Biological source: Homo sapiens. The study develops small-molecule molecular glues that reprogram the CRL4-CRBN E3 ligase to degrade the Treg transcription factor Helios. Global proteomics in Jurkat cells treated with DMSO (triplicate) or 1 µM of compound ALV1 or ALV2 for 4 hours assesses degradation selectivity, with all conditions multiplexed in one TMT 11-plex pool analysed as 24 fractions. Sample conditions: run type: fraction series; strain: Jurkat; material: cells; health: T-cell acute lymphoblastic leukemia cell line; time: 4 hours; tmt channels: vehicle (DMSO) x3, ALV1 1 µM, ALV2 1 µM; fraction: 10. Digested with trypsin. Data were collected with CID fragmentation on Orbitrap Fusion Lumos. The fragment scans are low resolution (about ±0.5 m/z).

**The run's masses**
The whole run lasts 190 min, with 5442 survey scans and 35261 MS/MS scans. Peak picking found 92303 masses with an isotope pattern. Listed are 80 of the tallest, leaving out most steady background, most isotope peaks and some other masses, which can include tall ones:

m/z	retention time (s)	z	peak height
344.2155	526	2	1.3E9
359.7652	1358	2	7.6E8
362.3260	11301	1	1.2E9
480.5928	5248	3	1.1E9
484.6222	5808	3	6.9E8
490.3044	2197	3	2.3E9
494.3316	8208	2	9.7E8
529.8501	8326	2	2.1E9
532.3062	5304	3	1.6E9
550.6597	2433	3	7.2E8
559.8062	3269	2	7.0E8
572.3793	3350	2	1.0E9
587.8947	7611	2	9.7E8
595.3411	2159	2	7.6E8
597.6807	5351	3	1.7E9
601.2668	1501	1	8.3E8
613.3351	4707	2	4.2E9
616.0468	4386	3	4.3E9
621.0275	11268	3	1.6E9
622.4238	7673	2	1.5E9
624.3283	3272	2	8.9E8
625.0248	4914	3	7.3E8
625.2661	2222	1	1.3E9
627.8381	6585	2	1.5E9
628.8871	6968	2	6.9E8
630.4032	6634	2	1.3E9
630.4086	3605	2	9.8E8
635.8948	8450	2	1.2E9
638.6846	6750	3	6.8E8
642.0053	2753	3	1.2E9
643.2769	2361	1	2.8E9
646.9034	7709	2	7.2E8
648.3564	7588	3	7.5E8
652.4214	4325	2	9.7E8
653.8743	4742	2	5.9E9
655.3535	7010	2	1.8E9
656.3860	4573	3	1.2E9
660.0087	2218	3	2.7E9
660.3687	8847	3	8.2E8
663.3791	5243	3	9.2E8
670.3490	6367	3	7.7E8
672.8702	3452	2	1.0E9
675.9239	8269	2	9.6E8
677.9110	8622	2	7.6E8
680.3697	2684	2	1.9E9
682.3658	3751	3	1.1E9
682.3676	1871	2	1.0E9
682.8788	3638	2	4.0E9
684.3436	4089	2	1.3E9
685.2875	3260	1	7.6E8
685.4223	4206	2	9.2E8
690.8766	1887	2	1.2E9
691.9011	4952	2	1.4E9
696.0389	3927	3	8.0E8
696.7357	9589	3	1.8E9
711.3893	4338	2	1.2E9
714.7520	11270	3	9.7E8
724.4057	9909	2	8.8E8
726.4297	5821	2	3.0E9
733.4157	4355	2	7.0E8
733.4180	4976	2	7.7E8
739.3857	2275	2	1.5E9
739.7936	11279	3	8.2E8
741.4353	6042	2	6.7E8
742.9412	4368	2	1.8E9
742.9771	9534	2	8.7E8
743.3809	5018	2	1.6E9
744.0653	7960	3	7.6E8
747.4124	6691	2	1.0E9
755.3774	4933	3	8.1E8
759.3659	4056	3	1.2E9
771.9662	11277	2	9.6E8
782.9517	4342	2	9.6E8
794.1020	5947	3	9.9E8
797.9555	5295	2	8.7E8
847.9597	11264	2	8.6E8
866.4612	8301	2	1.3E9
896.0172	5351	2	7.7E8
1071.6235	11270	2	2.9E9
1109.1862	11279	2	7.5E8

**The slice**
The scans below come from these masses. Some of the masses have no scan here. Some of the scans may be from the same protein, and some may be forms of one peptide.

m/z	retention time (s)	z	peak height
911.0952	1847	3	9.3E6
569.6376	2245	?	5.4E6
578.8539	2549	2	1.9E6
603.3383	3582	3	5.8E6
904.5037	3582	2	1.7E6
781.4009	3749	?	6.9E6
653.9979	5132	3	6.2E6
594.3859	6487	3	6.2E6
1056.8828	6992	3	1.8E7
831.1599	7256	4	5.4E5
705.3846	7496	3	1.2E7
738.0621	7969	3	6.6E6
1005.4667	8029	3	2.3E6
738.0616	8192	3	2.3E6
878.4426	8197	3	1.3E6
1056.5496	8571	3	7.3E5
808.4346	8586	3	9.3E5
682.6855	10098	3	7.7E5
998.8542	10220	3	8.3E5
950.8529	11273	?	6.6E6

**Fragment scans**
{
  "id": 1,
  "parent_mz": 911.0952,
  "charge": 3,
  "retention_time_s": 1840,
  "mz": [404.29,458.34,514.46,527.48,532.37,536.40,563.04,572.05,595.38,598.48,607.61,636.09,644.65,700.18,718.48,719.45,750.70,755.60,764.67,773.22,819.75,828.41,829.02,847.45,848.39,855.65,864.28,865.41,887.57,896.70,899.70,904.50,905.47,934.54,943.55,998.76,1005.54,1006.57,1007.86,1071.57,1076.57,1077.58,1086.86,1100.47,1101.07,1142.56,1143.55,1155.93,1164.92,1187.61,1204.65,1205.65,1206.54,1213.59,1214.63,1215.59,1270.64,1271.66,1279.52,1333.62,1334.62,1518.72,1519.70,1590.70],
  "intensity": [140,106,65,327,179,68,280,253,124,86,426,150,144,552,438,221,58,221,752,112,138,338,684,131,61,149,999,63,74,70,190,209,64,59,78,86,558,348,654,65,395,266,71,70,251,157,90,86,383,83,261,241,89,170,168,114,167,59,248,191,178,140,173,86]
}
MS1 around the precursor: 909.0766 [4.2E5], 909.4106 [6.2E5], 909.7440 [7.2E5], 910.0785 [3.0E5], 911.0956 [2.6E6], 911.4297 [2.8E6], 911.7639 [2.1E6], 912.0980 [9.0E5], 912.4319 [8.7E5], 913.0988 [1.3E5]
Leading candidate: [TMT6plex]-LDHC[Carbamidomethyl]GTGTAAGQEQATGEWQTQR
Match confidence: 0.99
Source protein: NFX1-type zinc finger-containing protein 1 (ZNFX1, Q9P2E3)
Ions assigned:
mz,ion
404.29,y3
458.34,b2
514.46,y4-H2O
532.37,y4
536.40,b8²⁺
572.05,b9²⁺
595.38,b3
607.61,b10²⁺
636.09,b11²⁺
700.18,b12²⁺
718.48,y5
719.45,y5 iso1
755.60,b13-H2O²⁺ or b4
764.67,b13²⁺
828.41,b14²⁺
847.45,y6
848.39,y6 iso1
864.28,b15²⁺
887.57,y7-NH3
904.50,y7
905.47,y7 iso1
998.76,b18-H2O²⁺
1005.54,y8
1006.57,y8 iso1
1007.86,b18²⁺
1071.57,b8
1076.57,y9
1077.58,y9 iso1
1100.47,b19²⁺
1142.56,b9
1143.55,b9 iso1
1164.92,b20²⁺
1187.61,y10-NH3
1204.65,y10
1205.65,y10 iso1
1213.59,b10
1270.64,b11
1271.66,b11 iso1
1279.52,b22²⁺
1333.62,y11
1334.62,y11 iso1
1518.72,y13

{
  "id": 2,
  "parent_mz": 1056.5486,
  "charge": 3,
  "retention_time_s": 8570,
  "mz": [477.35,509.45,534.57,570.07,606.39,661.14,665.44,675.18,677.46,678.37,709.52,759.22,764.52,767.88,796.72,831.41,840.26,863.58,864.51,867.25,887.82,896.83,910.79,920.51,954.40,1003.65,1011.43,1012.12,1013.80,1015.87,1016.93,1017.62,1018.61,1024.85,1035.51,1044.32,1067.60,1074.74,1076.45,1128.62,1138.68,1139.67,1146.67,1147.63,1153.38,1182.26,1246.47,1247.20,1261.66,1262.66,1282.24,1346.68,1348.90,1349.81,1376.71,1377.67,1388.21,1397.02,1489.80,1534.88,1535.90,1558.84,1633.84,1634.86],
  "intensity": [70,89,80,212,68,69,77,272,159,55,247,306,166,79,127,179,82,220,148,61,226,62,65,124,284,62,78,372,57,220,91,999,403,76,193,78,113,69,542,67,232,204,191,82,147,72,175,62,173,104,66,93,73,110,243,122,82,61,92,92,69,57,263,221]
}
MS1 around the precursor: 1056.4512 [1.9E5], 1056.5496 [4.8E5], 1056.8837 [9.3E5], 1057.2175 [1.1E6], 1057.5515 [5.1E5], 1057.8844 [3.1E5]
Leading candidate: [TMT6plex]-LGQHVVGM[Oxidation]APLSVGSLDDEPGGEAETK[TMT6plex]
Match confidence: 0.99
Source protein: Elongation factor Ts, mitochondrial (TSFM, P43897)
Ions assigned:
mz,ion
477.35,y2
509.45,y8²⁺
534.57,b8²⁺
570.07,b9²⁺
606.39,y3
665.44,b4
675.18,b11²⁺
677.46,y4
678.37,y4 iso1
759.22,b13-H2O²⁺
764.52,b5
767.88,b13²⁺
796.72,b14²⁺
840.26,b15²⁺
863.58,b6 or y6
867.25,y15²⁺
896.83,b16²⁺
910.79,y16²⁺
920.51,y7
954.40,b17²⁺
1015.87,y18²⁺
1017.62,y8
1018.61,y8 iso1
1067.60,b8
1076.45,b19²⁺
1128.62,y9-H2O
1138.68,b9
1139.67,b9 iso1
1146.67,y9
1147.63,y9 iso1
1153.38,b21²⁺ or y21²⁺
1246.47,b23²⁺
1261.66,y10
1262.66,y10 iso1
1348.90,b11
1376.71,y11
1377.67,y11 iso1
1397.02,b26²⁺
1489.80,y12
1534.88,b13
1535.90,b13 iso1
1558.84,y13-H2O
1633.84,y14
1634.86,y14 iso1

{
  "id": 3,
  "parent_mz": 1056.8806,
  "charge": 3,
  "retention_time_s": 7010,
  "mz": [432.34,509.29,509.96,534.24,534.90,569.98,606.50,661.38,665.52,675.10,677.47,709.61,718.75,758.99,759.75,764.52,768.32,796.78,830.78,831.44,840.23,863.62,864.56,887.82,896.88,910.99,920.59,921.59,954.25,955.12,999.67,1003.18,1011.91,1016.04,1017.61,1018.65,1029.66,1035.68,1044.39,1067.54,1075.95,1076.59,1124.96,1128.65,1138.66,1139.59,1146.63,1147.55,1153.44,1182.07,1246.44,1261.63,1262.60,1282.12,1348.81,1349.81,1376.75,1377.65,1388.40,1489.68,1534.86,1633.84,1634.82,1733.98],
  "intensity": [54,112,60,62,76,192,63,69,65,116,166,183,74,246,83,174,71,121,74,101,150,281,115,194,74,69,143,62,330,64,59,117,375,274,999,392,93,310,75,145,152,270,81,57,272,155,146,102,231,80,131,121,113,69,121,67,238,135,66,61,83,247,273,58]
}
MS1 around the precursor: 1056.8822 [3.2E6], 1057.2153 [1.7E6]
Leading candidate: unidentified

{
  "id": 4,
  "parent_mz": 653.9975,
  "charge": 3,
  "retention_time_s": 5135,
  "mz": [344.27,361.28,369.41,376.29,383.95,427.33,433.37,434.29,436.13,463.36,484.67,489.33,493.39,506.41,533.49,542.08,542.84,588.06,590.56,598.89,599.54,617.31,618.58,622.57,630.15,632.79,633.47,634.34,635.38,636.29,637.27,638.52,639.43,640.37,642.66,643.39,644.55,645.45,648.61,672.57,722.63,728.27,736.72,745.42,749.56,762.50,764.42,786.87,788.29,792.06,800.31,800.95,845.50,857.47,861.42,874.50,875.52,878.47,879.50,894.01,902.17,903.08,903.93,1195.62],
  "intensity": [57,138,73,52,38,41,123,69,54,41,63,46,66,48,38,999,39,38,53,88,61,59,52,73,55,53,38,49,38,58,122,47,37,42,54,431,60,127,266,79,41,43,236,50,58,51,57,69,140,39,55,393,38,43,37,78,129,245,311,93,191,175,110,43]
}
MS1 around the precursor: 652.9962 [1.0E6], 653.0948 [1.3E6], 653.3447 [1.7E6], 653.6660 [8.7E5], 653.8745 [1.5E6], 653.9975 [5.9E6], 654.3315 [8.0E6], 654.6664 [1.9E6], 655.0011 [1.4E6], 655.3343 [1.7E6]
Leading candidate: [TMT6plex]-RPPWSNDNFQQWR
Match confidence: 0.99
Source protein: NFX1-type zinc finger-containing protein 1 (ZNFX1, Q9P2E3)
Ions assigned:
mz,ion
361.28,y2
489.33,y3
542.08,b7²⁺
598.89,b8²⁺
617.31,y4
672.57,b9²⁺
736.72,b10²⁺
764.42,y5
788.29,y12²⁺
878.47,y6

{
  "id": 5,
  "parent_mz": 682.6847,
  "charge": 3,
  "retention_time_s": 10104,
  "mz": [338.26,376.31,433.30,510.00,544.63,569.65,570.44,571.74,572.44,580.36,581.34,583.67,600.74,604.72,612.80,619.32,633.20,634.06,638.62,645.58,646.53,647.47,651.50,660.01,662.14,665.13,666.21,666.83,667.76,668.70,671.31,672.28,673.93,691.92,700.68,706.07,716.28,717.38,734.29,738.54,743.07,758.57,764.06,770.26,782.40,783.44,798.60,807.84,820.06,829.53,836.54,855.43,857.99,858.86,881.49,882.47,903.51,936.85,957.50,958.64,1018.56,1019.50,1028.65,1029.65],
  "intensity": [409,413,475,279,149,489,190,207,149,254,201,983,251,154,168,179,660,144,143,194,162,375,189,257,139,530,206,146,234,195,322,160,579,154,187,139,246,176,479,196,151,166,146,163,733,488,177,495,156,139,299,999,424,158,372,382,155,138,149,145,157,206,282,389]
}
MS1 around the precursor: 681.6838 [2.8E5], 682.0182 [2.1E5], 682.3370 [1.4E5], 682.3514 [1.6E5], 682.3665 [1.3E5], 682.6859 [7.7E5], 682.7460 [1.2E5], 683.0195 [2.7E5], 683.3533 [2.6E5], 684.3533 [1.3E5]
Leading candidate: [TMT6plex]-WNWLQAHVSDLEYR
Match confidence: 0.99
Source protein: KAT8 regulatory NSL complex subunit 1 (KANSL1, Q7Z3B3)
Ions assigned:
mz,ion
338.26,y2
510.00,y8²⁺
580.36,y4
583.67,b7²⁺
633.20,b8²⁺
734.29,b10²⁺
782.40,y6
829.53,b4
855.43,b12²⁺
881.49,y7
957.50,b5
1018.56,y8
1028.65,b6

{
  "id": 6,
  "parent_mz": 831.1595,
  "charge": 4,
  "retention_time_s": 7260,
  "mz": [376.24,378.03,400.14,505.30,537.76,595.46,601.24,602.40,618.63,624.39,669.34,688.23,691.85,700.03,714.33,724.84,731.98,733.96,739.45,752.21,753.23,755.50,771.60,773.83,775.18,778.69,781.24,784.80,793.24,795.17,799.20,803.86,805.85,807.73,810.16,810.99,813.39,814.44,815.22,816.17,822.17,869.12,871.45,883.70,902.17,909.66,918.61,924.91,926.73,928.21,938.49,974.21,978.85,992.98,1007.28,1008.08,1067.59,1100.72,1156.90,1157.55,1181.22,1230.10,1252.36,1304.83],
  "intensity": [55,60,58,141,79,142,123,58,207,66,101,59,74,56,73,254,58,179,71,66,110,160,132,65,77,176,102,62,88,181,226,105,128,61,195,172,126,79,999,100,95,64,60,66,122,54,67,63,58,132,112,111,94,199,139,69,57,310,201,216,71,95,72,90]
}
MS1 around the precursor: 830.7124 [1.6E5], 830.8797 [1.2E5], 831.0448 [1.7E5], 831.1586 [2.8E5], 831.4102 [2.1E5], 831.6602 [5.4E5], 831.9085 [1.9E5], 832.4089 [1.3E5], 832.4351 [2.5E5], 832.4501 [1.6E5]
Leading candidate: [TMT6plex]-K[TMT6plex]PDC[Carbamidomethyl]DDWESGLNAM[Oxidation]EC[Carbamidomethyl]ALHLEK[TMT6plex]
Match confidence: 0.99
Source protein: Ferritin heavy chain (FTH1, P02794)
Ions assigned:
mz,ion
376.24,y1
505.30,y2
537.76,b5²⁺
595.46,b6²⁺
618.63,y3
753.23,b8²⁺
755.50,y4
771.60,a3
781.24,y11²⁺
902.17,b19³⁺
909.66,y14²⁺
938.49,b12²⁺
974.21,y15²⁺ or b13²⁺

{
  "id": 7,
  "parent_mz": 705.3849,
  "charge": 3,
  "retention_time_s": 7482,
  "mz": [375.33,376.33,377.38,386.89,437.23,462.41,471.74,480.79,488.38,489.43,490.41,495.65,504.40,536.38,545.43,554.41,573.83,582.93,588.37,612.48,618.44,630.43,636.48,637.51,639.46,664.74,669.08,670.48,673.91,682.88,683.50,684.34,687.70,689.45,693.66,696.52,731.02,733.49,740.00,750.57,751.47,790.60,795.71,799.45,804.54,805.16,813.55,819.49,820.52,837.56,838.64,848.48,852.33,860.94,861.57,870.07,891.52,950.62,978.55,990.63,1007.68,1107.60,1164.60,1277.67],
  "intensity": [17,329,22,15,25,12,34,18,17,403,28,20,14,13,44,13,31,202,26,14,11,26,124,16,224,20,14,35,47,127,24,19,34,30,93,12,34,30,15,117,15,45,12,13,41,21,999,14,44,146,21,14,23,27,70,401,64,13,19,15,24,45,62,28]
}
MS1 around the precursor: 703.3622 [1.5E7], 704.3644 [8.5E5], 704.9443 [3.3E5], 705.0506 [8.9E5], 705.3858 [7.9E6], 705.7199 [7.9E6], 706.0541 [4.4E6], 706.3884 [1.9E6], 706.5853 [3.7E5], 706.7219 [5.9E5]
Leading candidate: [TMT6plex]-AASETTTSEGLSNFLK[TMT6plex]
Match confidence: 0.99
Source protein: KAT8 regulatory NSL complex subunit 1 (KANSL1, Q7Z3B3)
Ions assigned:
mz,ion
376.33,y1
377.38,y1 iso1
489.43,y2
490.41,y2 iso1
545.43,b9-H2O²⁺
573.83,b10-H2O²⁺
582.93,b10²⁺
588.37,b4
630.43,b11-H2O²⁺
636.48,y3
637.51,y3 iso1
639.46,b11²⁺
673.91,b12-H2O²⁺
682.88,b12²⁺
689.45,b5
731.02,b13-H2O²⁺
733.49,y4-NH3
750.57,y4
751.47,y4 iso1
790.60,b6
804.54,b14-H2O²⁺
813.55,b14²⁺
820.52,y5-NH3
837.56,y5
838.64,y5 iso1
860.94,b15-H2O²⁺
870.07,b15²⁺
891.52,b7
978.55,b8
1007.68,y7
1107.60,b9
1164.60,b10
1277.67,b11

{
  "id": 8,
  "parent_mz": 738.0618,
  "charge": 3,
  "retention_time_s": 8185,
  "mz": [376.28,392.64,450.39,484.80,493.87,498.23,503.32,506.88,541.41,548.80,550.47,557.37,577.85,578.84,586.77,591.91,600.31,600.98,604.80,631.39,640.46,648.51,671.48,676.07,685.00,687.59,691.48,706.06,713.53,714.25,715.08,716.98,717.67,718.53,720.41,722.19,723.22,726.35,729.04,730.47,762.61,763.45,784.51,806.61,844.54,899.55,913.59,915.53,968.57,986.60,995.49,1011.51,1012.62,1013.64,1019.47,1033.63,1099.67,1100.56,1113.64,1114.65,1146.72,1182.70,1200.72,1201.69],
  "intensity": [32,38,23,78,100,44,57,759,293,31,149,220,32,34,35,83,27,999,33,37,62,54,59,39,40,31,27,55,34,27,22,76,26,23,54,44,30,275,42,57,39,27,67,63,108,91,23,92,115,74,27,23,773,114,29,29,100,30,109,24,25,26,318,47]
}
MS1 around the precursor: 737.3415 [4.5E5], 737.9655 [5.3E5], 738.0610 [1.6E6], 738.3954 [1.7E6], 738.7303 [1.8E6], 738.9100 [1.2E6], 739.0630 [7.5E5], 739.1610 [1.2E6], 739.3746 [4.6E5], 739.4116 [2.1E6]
Leading candidate: [TMT6plex]-C[Carbamidomethyl]IPALDSLTPANE[Dehydrated]DQK[TMT6plex]
Match confidence: 0.45
Other possibilities: [TMT6plex]-C[Carbamidomethyl]IPALDSLTPANED[Dehydrated]QK[TMT6plex] (0.40)
The site of the modification is ambiguous.
Source protein: 60 kDa heat shock protein, mitochondrial (HSPD1, P10809)
Ions assigned (first sequence):
mz,ion
376.28,y1
493.87,b7²⁺
503.32,b2
506.88,y7²⁺
541.41,b8-H2O²⁺
550.47,b8²⁺
557.37,y8²⁺
591.91,b9-H2O²⁺
600.31,b3
600.98,b9²⁺
671.48,b4
685.00,b11²⁺
730.47,y4
784.51,b5
844.54,y5
899.55,b6
915.53,y6
968.57,b7-H2O
986.60,b7
1012.62,y7
1013.64,y7 iso1
1099.67,b8
1100.56,b8 iso1
1113.64,y8
1114.65,y8 iso1
1182.70,b9-H2O
1200.72,b9
1201.69,b9 iso1

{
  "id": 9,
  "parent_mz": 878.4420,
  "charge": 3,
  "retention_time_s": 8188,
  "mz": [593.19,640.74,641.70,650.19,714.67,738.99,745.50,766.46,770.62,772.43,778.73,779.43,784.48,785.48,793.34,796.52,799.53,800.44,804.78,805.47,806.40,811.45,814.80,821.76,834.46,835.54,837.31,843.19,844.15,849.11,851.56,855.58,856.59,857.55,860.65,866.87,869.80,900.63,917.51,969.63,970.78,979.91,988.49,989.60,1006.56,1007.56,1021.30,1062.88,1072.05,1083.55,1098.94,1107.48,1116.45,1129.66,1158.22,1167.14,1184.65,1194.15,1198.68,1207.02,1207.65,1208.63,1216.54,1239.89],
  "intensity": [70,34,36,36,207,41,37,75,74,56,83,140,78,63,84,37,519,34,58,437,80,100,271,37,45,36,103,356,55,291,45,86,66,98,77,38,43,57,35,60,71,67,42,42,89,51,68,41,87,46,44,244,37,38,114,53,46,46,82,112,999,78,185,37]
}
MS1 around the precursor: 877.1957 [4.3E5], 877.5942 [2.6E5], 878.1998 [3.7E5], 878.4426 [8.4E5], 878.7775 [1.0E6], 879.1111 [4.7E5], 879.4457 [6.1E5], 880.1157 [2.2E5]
Leading candidate: [TMT6plex]-LVQDVANNTNEEAGDGTTTATVLA
Match confidence: 0.90
Source protein: 60 kDa heat shock protein, mitochondrial (HSPD1, P10809)
Ions assigned:
mz,ion
714.67,b11²⁺
766.46,b5-H2O
784.48,b5
805.47,b13-H2O²⁺
814.80,b13²⁺
834.46,y9
843.19,b14²⁺
855.58,b6
969.63,b7
988.49,y11-H2O
1006.56,y11
1007.56,y11 iso1
1083.55,b8
1184.65,b9
1216.54,b22²⁺

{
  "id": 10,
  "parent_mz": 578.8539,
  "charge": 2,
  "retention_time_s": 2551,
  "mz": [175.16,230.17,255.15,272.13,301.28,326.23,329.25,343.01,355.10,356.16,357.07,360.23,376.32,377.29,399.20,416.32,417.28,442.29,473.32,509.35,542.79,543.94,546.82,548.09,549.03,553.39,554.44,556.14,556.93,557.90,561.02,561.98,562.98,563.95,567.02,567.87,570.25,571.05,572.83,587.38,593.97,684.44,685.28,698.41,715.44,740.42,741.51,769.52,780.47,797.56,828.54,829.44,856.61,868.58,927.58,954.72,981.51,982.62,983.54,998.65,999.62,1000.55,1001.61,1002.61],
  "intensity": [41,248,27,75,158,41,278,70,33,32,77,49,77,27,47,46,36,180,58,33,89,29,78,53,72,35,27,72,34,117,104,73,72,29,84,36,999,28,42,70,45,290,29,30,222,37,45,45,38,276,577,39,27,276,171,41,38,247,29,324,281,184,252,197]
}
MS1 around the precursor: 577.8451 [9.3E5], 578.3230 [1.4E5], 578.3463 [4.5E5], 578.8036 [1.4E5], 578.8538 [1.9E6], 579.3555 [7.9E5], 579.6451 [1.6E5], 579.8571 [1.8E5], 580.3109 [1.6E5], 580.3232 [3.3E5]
Leading candidate: [TMT6plex]-VIQNLANR
Match confidence: 0.99
Source protein: RAS protein activator like-3 (RASAL3, Q86YV0)
Ions assigned:
mz,ion
175.16,y1
272.13,y2-NH3
301.28,a1
329.25,b1
360.23,y3
442.29,b2
473.32,y4
553.39,b3-NH3
587.38,y5
684.44,b4
685.28,b4 iso1
698.41,y6-NH3
715.44,y6
769.52,a5
780.47,b5-NH3
797.56,b5
828.54,y7
829.44,y7 iso1
868.58,b6
982.62,b7
983.54,b7 iso1

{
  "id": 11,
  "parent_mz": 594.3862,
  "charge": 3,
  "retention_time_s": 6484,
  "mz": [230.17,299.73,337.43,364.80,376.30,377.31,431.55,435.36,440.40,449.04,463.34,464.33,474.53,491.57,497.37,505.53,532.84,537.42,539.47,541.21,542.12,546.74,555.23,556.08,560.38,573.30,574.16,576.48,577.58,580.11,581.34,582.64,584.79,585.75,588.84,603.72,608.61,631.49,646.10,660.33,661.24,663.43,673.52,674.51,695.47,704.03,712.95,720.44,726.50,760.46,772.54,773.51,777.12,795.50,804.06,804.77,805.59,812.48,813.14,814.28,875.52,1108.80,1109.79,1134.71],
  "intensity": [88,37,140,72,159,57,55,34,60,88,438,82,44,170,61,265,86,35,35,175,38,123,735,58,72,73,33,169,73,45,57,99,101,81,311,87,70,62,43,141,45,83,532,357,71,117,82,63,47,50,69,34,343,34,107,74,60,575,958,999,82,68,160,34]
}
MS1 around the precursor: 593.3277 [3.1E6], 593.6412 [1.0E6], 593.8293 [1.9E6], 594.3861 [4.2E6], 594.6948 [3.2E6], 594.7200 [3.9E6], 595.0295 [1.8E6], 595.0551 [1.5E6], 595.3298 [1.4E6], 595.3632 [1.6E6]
Leading candidate: [TMT6plex]-LVRPNSIVPLSK[TMT6plex]
Match confidence: 0.99
Source protein: KAT8 regulatory NSL complex subunit 1 (KANSL1, Q7Z3B3)
Ions assigned:
mz,ion
299.73,b3²⁺
337.43,y4²⁺
376.30,y1
377.31,y1 iso1
449.04,b6²⁺
463.34,y2
464.33,y2 iso1
505.53,b7²⁺
555.23,b8²⁺
576.48,y3
577.58,y3 iso1
581.34,b3-NH3
588.84,prec-H2O³⁺
603.72,b9²⁺
660.33,b10²⁺
673.52,y4
695.47,b4
772.54,y5
773.51,y5 iso1
1108.80,b8

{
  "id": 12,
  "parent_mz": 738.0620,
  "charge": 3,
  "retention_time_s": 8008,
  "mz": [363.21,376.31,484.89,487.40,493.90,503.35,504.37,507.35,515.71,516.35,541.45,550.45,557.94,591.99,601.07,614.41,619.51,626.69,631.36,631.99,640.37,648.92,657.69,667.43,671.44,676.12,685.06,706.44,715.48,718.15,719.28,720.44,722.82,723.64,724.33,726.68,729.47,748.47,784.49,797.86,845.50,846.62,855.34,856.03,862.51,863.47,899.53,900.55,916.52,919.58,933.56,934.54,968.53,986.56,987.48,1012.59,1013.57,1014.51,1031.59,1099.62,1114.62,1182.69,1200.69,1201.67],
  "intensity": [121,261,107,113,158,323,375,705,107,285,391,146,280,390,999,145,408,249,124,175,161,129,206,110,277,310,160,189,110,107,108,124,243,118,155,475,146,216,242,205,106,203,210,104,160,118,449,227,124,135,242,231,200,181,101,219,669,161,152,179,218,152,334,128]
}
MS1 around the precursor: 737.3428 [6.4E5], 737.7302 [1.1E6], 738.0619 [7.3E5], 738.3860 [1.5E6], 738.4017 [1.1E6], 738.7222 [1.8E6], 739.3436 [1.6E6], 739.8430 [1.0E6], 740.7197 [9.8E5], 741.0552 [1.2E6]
Leading candidate: [TMT6plex]-C[Carbamidomethyl]IPALDSLT[Dehydrated]PANEDQK[TMT6plex]
Match confidence: 0.75
Other possibilities: [TMT6plex]-C[Carbamidomethyl]IPALDS[Dehydrated]LTPANEDQK[TMT6plex] (0.10); something else (0.15)
The site of the modification is ambiguous.
Source protein: 60 kDa heat shock protein, mitochondrial (HSPD1, P10809)
Ions assigned (first sequence):
mz,ion
376.31,y1
487.40,y2-NH3
503.35,b2
504.37,y2
541.45,b8-H2O²⁺
550.45,b8²⁺
591.99,b9²⁺
619.51,y3
631.36,b10-H2O²⁺
640.37,b10²⁺
657.69,y10²⁺
671.44,b4
676.12,b11²⁺
748.47,y4
784.49,b5
845.50,y5-NH3
862.51,y5
899.53,b6
900.55,b6 iso1
916.52,y6-NH3
933.56,y6
968.53,b7-H2O
986.56,b7
987.48,b7 iso1
1012.59,y7-H2O
1013.57,y7-NH3
1014.51,y7-NH3 iso1
1099.62,b8
1182.69,b9

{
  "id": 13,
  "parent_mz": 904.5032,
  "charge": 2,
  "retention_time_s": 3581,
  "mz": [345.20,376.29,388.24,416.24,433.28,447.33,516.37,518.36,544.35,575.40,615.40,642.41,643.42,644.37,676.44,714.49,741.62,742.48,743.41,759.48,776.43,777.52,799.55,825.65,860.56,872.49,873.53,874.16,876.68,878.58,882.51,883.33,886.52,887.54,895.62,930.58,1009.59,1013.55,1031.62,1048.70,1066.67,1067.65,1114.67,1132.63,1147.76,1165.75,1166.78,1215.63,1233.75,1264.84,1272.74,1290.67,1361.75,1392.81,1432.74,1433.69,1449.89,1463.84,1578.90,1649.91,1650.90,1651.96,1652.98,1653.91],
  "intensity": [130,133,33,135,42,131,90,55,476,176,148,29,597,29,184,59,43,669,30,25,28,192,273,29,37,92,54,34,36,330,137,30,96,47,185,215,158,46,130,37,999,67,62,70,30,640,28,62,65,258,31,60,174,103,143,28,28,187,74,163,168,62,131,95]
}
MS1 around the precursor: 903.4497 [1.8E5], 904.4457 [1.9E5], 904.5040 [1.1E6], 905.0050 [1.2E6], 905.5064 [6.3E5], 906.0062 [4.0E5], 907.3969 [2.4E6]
Leading candidate: [TMT6plex]-DAQVVGMTTTGAAK[TMT6plex]
Match confidence: 0.99
Source protein: NFX1-type zinc finger-containing protein 1 (ZNFX1, Q9P2E3)
Ions assigned:
mz,ion
345.20,b1
376.29,y1
388.24,a2
416.24,b2
447.33,y2
516.37,a3
518.36,y3
544.35,b3
575.40,y4
615.40,a4
643.42,b4
644.37,b4 iso1
676.44,y5
714.49,a5
742.48,b5
743.41,b5 iso1
759.48,y6-H2O
777.52,y6
799.55,b6
860.56,y7-H2O
878.58,y7
895.62,prec-H2O²⁺
930.58,b7
1009.59,y8
1013.55,b8-H2O
1031.62,b8
1048.70,y9-H2O
1066.67,y9
1067.65,y9 iso1
1114.67,b9-H2O
1132.63,b9
1147.76,y10-H2O
1165.75,y10
1166.78,y10 iso1
1215.63,b10-H2O
1233.75,b10
1264.84,y11
1272.74,b11-H2O
1290.67,b11
1361.75,b12
1392.81,y12
1432.74,b13
1433.69,b13 iso1
1463.84,y13

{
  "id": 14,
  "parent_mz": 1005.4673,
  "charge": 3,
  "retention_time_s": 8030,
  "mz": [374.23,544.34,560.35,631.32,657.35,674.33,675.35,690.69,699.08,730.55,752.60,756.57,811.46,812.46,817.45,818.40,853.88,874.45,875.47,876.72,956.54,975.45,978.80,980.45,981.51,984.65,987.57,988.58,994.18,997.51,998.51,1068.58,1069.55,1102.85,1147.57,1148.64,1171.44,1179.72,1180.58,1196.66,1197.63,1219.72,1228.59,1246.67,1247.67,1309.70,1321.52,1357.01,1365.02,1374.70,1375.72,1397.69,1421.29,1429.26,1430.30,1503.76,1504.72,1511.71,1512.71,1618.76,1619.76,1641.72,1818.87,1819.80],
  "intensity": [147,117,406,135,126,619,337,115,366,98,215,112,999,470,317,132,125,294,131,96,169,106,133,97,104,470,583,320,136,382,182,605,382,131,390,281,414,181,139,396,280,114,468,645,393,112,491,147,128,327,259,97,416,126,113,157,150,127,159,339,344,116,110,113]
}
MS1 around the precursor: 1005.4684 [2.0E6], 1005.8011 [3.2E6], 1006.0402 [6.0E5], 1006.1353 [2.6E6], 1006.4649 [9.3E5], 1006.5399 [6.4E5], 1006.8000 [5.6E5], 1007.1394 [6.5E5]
Leading candidate: [TMT6plex]-GPC[Carbamidomethyl]SWGLC[Carbamidomethyl]VQEDSLQAWHNGEAQR
Match confidence: 0.99
Source protein: E3 ubiquitin-protein ligase TRIM65 (TRIM65, Q6PJ69)
Ions assigned:
mz,ion
374.23,y3
544.34,b3
560.35,y5
631.32,b4
657.35,y6-NH3
674.33,y6
675.35,y6 iso1
699.08,y12²⁺
752.60,b11²⁺
756.57,y13²⁺
811.46,y7
812.46,y7 iso1
817.45,b5
818.40,b5 iso1
853.88,b13²⁺
874.45,b6
875.47,b6 iso1
980.45,y8-NH3
987.57,b7
988.58,b7 iso1
997.51,y8
998.51,y8 iso1
1068.58,y9
1069.55,y9 iso1
1102.85,b17²⁺
1147.57,b8
1148.64,b8 iso1
1171.44,b18²⁺
1196.66,y10
1197.63,y10 iso1
1246.67,b9
1247.67,b9 iso1
1309.70,y11
1321.52,b21²⁺
1357.01,b22²⁺
1365.02,y23²⁺
1374.70,b10
1375.72,b10 iso1
1503.76,b11
1504.72,b11 iso1
1511.71,y13
1618.76,b12
1619.76,b12 iso1
1818.87,b14
1819.80,b14 iso1

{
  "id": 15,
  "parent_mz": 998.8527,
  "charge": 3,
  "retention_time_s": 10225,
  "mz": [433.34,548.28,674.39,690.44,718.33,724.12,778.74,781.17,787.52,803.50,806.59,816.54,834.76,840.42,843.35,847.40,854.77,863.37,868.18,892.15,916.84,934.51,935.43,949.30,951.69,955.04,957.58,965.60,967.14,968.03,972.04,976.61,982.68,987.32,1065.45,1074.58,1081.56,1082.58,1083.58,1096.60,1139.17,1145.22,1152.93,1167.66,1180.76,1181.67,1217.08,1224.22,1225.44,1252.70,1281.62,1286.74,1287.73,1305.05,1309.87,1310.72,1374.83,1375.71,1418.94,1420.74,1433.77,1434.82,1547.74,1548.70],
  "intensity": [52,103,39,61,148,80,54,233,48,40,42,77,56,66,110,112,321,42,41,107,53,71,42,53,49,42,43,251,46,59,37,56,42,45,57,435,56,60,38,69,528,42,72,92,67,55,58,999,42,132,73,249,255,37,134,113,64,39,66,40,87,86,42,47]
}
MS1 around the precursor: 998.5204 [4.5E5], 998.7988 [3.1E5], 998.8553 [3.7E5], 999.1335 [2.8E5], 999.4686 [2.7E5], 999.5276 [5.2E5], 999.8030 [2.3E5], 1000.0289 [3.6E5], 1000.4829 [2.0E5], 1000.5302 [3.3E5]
Leading candidate: [TMT6plex]-GVSSNLFFVEHN[Deamidated]FPEQEIQEGK[TMT6plex]
Match confidence: 0.85
Other possibilities: something else (0.15)
Source protein: NFX1-type zinc finger-containing protein 1 (ZNFX1, Q9P2E3)
Ions assigned:
mz,ion
433.34,y2
674.39,b5
690.44,y4
724.12,b11²⁺
781.17,b12²⁺
787.52,b6
803.50,y5
843.35,y12²⁺
854.77,b13²⁺
934.51,b7
935.43,b7 iso1
957.58,y14²⁺
968.03,b15²⁺
1081.56,b8
1096.60,b17²⁺
1180.76,b9
1181.67,b9 iso1
1217.08,b19²⁺
1252.70,y19-H2O²⁺
1286.74,y9
1309.87,b10
1310.72,b10 iso1
1433.77,y10
1434.82,y10 iso1
1548.70,y11

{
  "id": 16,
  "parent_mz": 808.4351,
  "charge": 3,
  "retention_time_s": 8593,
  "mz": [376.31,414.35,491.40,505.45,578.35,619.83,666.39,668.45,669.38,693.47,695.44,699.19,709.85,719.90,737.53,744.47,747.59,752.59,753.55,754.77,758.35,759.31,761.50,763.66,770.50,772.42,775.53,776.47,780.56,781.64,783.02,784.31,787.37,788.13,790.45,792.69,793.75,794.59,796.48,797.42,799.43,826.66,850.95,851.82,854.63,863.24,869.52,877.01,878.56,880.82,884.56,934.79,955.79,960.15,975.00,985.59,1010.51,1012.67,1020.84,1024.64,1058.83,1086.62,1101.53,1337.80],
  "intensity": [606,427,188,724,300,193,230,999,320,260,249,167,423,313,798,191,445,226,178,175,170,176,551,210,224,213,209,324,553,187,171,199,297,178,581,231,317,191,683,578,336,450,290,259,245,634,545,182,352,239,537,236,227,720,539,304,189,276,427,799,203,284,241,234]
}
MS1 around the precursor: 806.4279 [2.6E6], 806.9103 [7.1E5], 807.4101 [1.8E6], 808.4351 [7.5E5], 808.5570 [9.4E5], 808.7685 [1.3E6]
Leading candidate: RIQEIIEQLDVTTSEYEK[TMT6plex]
Match confidence: 0.99
Source protein: 60 kDa heat shock protein, mitochondrial (HSPD1, P10809)
Ions assigned:
mz,ion
376.31,y1
505.45,y2
619.83,b10²⁺
668.45,y3
669.38,y3 iso1
719.90,b12²⁺
770.50,b13²⁺
878.56,b15²⁺
884.56,y5
960.15,b16²⁺
985.59,y6
1010.51,b8
1024.64,b17²⁺
1086.62,y7
1337.80,b11

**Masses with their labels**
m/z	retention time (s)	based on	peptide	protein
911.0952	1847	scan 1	[TMT6plex]-LDHC[Carbamidomethyl]GTGTAAGQEQATGEWQTQR	ZNFX1
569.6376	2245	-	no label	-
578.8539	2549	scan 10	[TMT6plex]-VIQNLANR	RASAL3
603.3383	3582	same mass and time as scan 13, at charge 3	[TMT6plex]-DAQVVGMTTTGAAK[TMT6plex]	ZNFX1
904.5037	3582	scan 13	[TMT6plex]-DAQVVGMTTTGAAK[TMT6plex]	ZNFX1
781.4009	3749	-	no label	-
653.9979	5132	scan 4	[TMT6plex]-RPPWSNDNFQQWR	ZNFX1
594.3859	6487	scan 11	[TMT6plex]-LVRPNSIVPLSK[TMT6plex]	KANSL1
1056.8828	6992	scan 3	no label	-
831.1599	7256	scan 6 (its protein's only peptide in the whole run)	[TMT6plex]-K[TMT6plex]PDC[Carbamidomethyl]DDWESGLNAM[Oxidation]EC[Carbamidomethyl]ALHLEK[TMT6plex]	FTH1 (rests on one peptide)
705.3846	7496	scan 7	[TMT6plex]-AASETTTSEGLSNFLK[TMT6plex]	KANSL1
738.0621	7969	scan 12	[TMT6plex]-C[Carbamidomethyl]IPALDSLT[Dehydrated]PANEDQK[TMT6plex] (site uncertain)	HSPD1
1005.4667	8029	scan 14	[TMT6plex]-GPC[Carbamidomethyl]SWGLC[Carbamidomethyl]VQEDSLQAWHNGEAQR	TRIM65
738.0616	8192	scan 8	[TMT6plex]-C[Carbamidomethyl]IPALDSLTPANE[Dehydrated]DQK[TMT6plex] (site uncertain)	HSPD1
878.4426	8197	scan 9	[TMT6plex]-LVQDVANNTNEEAGDGTTTATVLA	HSPD1
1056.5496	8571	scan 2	[TMT6plex]-LGQHVVGM[Oxidation]APLSVGSLDDEPGGEAETK[TMT6plex]	TSFM
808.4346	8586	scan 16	RIQEIIEQLDVTTSEYEK[TMT6plex]	HSPD1
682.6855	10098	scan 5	[TMT6plex]-WNWLQAHVSDLEYR	KANSL1
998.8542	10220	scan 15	[TMT6plex]-GVSSNLFFVEHN[Deamidated]FPEQEIQEGK[TMT6plex]	ZNFX1
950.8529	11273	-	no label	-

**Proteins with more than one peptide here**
- Scans 1, 4, 13 and 15: 4 peptides of NFX1-type zinc finger-containing protein 1 (ZNFX1, Q9P2E3). These scans cover residues 116-128, 869-891, 977-990 and 1105-1126 of its 1918 residues.
- Scans 5, 7 and 11: 3 peptides of KAT8 regulatory NSL complex subunit 1 (KANSL1, Q7Z3B3). These scans cover residues 357-372, 449-462 and 604-615 of its 1105 residues.
- Scans 8, 9, 12 and 16: 3 peptides of 60 kDa heat shock protein, mitochondrial (HSPD1, P10809). These scans cover residues 97-120, 370-387 and 447-462 of its 573 residues.